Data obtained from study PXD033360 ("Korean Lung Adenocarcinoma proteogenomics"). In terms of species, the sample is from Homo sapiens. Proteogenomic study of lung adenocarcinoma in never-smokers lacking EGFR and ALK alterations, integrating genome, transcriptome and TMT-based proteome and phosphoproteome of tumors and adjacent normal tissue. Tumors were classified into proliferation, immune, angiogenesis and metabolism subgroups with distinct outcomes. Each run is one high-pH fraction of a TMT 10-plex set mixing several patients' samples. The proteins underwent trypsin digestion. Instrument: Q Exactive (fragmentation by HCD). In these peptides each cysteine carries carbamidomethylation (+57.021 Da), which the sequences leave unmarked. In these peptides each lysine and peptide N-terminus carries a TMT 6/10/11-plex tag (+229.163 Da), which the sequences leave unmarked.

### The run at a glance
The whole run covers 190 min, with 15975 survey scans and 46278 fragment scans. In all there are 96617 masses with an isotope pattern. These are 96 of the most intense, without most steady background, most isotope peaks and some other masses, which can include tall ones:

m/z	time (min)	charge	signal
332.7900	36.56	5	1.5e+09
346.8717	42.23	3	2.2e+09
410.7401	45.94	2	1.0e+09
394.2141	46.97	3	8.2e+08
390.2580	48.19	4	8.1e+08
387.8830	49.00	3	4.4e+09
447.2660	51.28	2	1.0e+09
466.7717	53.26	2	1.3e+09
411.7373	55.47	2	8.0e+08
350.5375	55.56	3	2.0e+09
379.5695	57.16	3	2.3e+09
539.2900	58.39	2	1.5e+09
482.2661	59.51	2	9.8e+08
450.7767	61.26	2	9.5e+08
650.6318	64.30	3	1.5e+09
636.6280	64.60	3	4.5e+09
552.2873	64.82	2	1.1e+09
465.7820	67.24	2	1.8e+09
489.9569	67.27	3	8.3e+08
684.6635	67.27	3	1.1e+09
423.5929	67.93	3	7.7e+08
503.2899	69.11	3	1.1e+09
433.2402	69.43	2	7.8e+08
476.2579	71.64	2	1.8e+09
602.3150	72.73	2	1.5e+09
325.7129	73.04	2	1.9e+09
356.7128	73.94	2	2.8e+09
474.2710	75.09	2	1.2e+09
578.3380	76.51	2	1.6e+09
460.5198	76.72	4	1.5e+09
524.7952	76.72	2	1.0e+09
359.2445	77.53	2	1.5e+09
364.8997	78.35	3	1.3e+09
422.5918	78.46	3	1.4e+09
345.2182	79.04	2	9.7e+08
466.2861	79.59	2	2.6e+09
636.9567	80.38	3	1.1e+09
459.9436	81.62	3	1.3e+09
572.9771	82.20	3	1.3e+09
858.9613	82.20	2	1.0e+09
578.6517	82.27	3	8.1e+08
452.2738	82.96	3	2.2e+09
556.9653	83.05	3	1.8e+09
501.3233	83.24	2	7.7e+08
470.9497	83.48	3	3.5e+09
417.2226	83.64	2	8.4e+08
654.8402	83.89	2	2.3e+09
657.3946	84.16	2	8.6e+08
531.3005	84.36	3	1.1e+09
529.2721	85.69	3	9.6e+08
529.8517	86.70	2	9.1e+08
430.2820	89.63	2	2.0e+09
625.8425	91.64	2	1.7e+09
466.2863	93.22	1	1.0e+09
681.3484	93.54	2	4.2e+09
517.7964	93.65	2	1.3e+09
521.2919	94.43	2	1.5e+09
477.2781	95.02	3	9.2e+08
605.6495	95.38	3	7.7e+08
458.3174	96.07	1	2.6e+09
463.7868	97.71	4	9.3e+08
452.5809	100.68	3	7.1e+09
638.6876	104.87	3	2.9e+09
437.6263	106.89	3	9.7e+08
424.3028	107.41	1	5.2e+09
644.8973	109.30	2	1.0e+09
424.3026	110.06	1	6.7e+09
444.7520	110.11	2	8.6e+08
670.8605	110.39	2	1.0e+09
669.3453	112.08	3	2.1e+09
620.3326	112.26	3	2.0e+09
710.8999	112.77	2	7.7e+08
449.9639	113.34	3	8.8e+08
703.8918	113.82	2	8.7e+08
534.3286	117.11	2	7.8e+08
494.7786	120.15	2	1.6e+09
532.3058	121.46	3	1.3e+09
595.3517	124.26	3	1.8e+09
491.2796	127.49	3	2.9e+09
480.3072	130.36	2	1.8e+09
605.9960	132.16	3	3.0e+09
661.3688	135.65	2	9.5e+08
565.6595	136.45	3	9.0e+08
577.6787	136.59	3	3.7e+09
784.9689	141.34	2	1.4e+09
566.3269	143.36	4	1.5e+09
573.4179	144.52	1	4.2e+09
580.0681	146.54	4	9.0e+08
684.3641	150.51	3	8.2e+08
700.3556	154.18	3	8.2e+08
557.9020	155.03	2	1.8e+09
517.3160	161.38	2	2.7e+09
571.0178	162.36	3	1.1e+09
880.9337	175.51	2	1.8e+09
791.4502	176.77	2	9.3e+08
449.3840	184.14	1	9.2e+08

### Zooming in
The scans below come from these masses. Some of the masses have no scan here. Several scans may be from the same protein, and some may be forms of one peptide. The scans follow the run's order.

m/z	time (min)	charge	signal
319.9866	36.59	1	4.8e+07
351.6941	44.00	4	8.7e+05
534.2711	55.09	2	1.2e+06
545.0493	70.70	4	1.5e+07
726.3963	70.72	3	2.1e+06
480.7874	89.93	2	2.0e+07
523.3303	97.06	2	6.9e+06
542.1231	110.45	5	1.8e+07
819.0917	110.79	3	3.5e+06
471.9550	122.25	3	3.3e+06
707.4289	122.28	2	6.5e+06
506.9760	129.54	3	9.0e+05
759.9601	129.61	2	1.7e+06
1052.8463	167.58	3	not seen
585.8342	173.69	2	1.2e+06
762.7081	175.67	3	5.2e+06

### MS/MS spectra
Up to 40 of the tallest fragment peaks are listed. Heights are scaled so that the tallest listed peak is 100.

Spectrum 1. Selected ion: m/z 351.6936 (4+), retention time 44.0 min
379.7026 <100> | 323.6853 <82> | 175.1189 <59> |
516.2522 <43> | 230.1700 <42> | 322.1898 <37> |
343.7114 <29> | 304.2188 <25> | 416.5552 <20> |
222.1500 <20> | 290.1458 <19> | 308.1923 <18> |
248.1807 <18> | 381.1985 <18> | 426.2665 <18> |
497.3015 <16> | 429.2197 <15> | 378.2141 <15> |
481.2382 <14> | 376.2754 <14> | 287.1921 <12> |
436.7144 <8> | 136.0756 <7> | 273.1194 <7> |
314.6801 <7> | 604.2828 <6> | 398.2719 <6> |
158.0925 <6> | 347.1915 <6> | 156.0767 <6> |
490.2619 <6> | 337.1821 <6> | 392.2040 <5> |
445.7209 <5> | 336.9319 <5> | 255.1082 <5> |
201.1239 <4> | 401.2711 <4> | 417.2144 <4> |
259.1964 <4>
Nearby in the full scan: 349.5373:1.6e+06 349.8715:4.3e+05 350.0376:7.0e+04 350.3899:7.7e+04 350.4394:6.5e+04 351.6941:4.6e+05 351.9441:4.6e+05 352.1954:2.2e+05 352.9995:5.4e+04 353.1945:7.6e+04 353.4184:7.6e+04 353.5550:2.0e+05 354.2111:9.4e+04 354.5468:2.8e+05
What it could be:
1. GRAEDLSRDR: 99%
Peak identities: b5^2+ 379.70, y5^2+ 323.69, y1 175.12, y4-17 516.25, cleaved tag 230.17, b4^2+ 322.19, b2^2+ 222.15, y2 290.15, y6^2+ 381.20, b2-17 426.27, b3-17 497.30, y3-17 429.22, y8^2+ 481.24, b1 287.19, y7-18^2+ 436.71, y2-17 273.12, y5-18^2+ 314.68, y1-17 158.09, p-18^4+ 347.19, y7^2+ 445.72, int LS 201.12, a1 259.20

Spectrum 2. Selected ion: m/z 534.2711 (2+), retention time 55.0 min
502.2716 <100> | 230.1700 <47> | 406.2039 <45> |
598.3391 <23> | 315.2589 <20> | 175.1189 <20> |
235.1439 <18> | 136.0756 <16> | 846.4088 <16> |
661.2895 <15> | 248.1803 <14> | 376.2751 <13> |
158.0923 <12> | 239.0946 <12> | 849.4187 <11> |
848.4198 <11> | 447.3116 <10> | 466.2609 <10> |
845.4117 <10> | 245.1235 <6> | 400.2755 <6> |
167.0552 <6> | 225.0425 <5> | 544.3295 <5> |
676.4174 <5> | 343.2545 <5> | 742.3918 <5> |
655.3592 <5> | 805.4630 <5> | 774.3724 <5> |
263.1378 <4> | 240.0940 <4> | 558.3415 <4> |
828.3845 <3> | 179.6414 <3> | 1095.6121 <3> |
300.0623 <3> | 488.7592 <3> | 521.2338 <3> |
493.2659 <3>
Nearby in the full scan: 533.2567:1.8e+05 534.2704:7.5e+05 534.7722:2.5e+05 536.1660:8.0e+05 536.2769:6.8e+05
What it could be:
1. IGM[Oxidation]DGSSR: 99%
Peak identities: p-64^2+ 502.27, cleaved tag 230.17, y4 406.20, b4-64 598.34, a1 315.26, y1 175.12, y7-64 661.29, y1-17 158.09, y2-17 245.12, b2 400.28, b1 343.25, b6-64 742.39, b5-64 655.36, y5 521.23

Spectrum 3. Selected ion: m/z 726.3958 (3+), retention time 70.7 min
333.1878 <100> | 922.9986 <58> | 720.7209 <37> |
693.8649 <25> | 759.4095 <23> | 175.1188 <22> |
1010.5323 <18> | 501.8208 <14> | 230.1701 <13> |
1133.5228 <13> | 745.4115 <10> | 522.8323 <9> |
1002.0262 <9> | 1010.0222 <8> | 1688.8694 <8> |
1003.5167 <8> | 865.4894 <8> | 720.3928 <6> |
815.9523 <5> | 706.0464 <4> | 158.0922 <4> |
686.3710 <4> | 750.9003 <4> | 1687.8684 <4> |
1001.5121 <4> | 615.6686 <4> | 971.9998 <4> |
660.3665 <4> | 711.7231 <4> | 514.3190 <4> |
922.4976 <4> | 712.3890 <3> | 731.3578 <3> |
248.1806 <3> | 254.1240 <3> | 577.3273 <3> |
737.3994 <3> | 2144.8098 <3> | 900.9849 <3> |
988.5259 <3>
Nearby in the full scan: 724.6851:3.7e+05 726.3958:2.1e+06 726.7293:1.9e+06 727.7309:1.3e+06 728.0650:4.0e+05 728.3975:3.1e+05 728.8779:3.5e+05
What it could be:
1. KETARPSCEIVDGTR: 99%
Peak identities: y3 333.19, b12^2+ 923.00, p-17^3+ 720.72, b9^2+ 759.41, y1 175.12, cleaved tag 230.17, y10 1133.52, b5^2+ 522.83, b14^2+ 1002.03, b11^2+ 865.49, p-18^3+ 720.39, b10^2+ 815.95, y1-17 158.09, b8-17^2+ 686.37, b9-17^2+ 750.90, y6 660.37, b5-17^2+ 514.32, y13^2+ 731.36

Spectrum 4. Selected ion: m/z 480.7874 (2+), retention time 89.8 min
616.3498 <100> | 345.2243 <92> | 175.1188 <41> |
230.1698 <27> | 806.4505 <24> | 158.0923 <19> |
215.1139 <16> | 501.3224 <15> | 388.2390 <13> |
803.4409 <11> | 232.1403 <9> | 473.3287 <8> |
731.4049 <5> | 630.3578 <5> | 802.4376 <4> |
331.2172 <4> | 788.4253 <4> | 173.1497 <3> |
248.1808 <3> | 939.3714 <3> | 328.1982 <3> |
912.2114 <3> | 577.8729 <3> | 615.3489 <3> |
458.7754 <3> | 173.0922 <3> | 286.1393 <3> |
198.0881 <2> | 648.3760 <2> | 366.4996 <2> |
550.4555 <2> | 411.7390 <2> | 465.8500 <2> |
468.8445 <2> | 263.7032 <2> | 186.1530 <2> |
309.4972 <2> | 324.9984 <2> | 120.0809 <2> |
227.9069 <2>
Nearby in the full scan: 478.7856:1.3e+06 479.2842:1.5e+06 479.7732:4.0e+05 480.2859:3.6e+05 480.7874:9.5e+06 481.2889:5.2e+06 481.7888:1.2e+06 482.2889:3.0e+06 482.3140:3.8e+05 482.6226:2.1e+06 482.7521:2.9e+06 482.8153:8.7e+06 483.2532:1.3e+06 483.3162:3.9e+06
What it could be:
1. TGLDIGR: 98%
Peak identities: b4 616.35, y3 345.22, y1 175.12, cleaved tag 230.17, y1-17 158.09, y2-17 215.11, b3 501.32, b2 388.24, y2 232.14, a3 473.33, y6 630.36, b1 331.22, y3-17 328.20, int GLD 286.14

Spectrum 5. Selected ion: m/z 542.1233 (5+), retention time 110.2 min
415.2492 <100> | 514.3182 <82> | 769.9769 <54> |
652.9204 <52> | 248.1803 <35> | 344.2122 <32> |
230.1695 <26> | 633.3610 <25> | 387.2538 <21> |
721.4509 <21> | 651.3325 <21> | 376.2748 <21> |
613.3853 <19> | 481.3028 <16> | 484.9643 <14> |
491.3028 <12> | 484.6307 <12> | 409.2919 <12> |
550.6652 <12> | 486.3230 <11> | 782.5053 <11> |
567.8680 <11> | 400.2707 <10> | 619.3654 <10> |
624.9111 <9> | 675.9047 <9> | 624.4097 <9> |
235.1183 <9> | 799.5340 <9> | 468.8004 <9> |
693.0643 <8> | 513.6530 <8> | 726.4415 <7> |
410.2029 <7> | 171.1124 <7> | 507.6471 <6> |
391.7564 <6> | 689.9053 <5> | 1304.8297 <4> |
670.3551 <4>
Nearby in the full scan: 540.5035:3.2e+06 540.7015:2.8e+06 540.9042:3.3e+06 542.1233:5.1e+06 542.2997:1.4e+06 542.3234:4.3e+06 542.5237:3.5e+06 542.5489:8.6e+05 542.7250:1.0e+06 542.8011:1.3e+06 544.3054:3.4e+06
What it could be:
1. NAVVQGLEQPHGLVVHPLRGK: 98%
Peak identities: b2 415.25, b3 514.32, y12^2+ 769.98, y10^2+ 652.92, b1 344.21, cleaved tag 230.17, a2 387.25, y11^2+ 721.45, y1 376.27, b4 613.39, y11^3+ 481.30, a3 486.32, y5-17 782.51, y8^2+ 567.87, y5^2+ 400.27, y9^2+ isotope 624.91, y9^2+ 624.41, int PH 235.12, y5 799.53, y6^2+ 468.80, y12^3+ 513.65, int AV 171.11, y5-17^2+ 391.76, y10 1304.83

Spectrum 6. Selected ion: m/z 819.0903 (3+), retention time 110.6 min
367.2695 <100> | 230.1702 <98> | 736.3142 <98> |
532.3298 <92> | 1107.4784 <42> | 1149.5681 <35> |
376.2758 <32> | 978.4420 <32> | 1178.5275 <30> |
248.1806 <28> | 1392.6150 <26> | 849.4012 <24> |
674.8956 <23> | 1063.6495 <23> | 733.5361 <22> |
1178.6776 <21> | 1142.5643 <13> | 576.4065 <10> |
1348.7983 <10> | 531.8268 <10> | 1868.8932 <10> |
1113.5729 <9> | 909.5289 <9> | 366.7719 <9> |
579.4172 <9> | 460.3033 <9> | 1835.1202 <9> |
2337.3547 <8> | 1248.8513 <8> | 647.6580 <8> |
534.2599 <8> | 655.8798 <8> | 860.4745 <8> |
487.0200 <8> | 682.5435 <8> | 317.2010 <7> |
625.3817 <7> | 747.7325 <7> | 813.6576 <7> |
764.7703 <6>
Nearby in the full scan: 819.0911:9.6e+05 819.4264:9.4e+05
What it could be:
1. SGCSDLEEAVDSGADKK: 99%
Peak identities: y2^2+ 367.27, cleaved tag 230.17, b5 736.31, y6^2+ 532.33, b8 1107.48, y1 376.28, b7 978.44, b9 1178.53, b11 1392.62, b6 849.40, y9^2+ 674.90, y6 1063.65, y2 733.54, y7 1178.68, y9 1348.80, y4^2+ 460.30, b3 534.26, y12^2+ 860.47, b1 317.20

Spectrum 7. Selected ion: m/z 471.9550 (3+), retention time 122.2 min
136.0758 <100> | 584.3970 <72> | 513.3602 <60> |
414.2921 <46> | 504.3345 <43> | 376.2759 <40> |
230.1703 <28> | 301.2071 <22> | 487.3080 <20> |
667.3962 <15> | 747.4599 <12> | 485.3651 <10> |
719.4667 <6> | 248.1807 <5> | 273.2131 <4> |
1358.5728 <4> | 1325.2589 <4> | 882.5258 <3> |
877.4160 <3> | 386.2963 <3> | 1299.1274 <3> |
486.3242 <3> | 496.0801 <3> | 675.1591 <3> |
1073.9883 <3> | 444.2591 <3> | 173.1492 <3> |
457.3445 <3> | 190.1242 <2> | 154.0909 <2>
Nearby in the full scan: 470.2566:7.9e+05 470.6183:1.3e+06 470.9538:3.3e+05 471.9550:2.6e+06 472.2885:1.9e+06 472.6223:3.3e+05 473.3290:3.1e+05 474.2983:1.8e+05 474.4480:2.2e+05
What it could be:
1. ALVAYYQK: 99%
Peak identities: immonium Y 136.08, b4 584.40, b3 513.36, b2 414.29, y2 504.33, y1 376.28, cleaved tag 230.17, b1 301.21, y2-17 487.31, y3 667.40, b5 747.46, a3 485.37, a5 719.47, a1 273.21, a2 386.30, y2-18 486.32

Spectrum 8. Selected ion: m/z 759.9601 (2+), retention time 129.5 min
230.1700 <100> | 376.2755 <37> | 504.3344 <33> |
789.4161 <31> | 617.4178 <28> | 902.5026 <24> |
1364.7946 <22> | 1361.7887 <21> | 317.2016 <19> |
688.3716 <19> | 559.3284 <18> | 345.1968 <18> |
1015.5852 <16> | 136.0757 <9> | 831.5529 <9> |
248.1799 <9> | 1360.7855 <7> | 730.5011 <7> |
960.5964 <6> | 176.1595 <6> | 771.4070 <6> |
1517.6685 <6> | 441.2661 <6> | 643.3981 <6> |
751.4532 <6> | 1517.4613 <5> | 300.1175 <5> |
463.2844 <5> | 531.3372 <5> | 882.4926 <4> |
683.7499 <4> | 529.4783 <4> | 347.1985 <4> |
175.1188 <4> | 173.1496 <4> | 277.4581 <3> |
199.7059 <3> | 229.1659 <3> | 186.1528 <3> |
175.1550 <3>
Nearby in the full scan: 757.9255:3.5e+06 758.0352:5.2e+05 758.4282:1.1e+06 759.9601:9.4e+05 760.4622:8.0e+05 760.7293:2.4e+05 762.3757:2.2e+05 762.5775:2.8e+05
What it could be:
1. SLEETIIQK: 99%
Peak identities: cleaved tag 230.17, y1 376.28, y2 504.33, b5 789.42, y3 617.42, b6 902.50, b1 317.20, b4 688.37, b3 559.33, b7 1015.59, y5 831.55, y4 730.50, y6 960.60, b5-18 771.41, p-17^2+ 751.45, a3 531.34

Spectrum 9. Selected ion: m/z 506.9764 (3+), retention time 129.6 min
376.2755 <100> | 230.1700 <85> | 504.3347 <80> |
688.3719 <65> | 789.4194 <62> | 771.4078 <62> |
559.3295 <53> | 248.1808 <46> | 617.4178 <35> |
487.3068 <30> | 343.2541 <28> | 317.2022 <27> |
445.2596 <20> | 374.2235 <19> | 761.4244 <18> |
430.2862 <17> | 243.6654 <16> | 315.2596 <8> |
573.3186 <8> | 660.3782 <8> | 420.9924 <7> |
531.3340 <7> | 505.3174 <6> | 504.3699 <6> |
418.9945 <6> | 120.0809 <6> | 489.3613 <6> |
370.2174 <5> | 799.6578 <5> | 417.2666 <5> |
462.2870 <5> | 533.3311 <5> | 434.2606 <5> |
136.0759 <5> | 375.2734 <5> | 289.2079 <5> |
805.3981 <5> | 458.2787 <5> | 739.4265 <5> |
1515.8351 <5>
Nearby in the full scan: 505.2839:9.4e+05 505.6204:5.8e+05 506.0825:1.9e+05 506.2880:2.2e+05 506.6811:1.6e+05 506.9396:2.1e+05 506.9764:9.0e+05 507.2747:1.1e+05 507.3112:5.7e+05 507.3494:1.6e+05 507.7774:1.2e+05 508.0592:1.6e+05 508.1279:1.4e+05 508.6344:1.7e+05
The same neutral mass as scan 8, in a different charge state and at about the same time. Shared peaks include that scan's b1, b3, b4, b5, y1, y2 and y3.
What it could be:
1. SLEETIIQK: 99%
Peak identities: y1 376.28, cleaved tag 230.17, y2 504.33, b4 688.37, b5 789.42, b5-18 771.41, b3 559.33, y3 617.42, y2-17 487.31, b1 317.20, a5 761.42, b2 430.29, a4 660.38, a3 531.33, a1 289.21

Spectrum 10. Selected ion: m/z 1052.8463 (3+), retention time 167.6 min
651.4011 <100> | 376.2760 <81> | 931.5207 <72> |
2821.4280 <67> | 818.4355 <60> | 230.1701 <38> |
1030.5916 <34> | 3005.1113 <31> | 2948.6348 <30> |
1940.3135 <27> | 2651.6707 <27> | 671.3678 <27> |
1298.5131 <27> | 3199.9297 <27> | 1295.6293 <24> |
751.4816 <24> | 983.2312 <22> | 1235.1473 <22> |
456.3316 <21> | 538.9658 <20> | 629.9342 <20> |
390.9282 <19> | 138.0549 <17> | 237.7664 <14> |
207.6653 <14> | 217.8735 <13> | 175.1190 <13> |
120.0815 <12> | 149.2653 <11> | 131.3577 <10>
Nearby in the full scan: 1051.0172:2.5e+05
What it could be: none found

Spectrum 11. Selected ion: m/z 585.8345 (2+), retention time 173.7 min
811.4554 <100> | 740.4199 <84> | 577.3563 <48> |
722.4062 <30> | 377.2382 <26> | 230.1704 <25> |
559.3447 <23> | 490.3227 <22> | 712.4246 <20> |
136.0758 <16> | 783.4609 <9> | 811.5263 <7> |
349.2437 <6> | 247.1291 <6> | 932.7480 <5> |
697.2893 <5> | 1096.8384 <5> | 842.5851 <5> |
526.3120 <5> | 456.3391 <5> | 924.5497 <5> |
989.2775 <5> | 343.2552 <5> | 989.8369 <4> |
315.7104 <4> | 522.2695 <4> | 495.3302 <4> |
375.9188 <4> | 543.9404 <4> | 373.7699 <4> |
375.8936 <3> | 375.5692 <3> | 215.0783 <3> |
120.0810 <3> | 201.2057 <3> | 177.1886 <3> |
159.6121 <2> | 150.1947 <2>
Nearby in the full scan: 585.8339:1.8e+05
What it could be:
1. FLSYALID: 99%
Peak identities: b5 811.46, b4 740.42, b3 577.36, b4-18 722.41, b1 377.24, cleaved tag 230.17, b3-18 559.34, b2 490.32, a4 712.42, immonium Y 136.08, a5 783.46, a1 349.24, y2 247.13, immonium F 120.08

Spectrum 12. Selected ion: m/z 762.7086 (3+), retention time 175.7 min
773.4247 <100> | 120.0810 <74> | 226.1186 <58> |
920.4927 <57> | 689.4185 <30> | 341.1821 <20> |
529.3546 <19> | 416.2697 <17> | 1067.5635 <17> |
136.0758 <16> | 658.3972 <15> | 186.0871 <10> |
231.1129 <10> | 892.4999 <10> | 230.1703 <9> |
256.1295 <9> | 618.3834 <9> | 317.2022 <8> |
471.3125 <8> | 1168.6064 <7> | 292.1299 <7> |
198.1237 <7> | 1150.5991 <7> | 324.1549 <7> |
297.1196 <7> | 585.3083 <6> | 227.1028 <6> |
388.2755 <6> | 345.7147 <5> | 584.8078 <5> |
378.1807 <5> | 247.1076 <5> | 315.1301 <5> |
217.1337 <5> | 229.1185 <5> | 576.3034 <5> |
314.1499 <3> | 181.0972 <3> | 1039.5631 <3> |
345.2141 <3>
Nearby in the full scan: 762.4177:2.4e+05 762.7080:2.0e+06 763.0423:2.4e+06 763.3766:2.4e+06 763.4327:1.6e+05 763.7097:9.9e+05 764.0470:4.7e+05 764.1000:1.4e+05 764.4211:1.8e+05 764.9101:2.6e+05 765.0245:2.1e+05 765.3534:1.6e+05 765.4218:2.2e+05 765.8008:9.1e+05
What it could be:
1. SVLEDFFTATEGQYQPQP: 99%
Peak identities: b5 773.42, immonium F 120.08, y2-18 226.12, b6 920.49, y3 341.18, b3 529.35, b2 416.27, b7 1067.56, immonium Y 136.08, b4 658.40, int GQ 186.09, a6 892.50, cleaved tag 230.17, b1 317.20, b8 1168.61, int QY 292.13, b8-18 1150.60, y3-17 324.15, int EGQ-18 297.12, y2-17 227.10, a2 388.28, int EGQ 315.13, a7 1039.56

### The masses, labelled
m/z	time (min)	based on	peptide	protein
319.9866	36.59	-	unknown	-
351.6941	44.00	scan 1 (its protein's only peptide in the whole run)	GRAEDLSRDR	MRM3 (rests on one peptide)
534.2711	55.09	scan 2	IGM[Oxidation]DGSSR	LRP1
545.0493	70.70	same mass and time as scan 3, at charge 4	KETARPSCEIVDGTR	GBF1
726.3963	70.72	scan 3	KETARPSCEIVDGTR	GBF1
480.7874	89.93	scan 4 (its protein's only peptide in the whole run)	TGLDIGR	MTRES1 (rests on one peptide)
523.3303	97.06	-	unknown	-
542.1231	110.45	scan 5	NAVVQGLEQPHGLVVHPLRGK	LRP1
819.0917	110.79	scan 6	SGCSDLEEAVDSGADKK	GBF1
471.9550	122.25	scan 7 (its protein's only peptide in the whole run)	ALVAYYQK	RPS16 (rests on one peptide)
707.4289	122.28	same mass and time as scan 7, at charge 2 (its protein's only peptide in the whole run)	ALVAYYQK	RPS16 (rests on one peptide)
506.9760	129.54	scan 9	SLEETIIQK	GBF1
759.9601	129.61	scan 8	SLEETIIQK	GBF1
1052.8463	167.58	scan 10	unknown	-
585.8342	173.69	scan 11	FLSYALID	GBF1
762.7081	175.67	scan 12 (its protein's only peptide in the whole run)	SVLEDFFTATEGQYQPQP	LCK (rests on one peptide)

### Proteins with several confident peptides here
- Scans 2 and 5: 2 peptides of Prolow-density lipoprotein receptor-related protein 1 (LRP1, Q07954). These scans cover residues 1695-1715 and 3173-3180 of its 4544 residues.
- Scans 3, 6, 8, 9 and 11: 4 peptides of Golgi-specific brefeldin A-resistance guanine nucleotide exchange factor 1 (GBF1, Q92538). These scans cover residues 92-99, 607-621, 660-676 and 946-954 of its 1860 residues.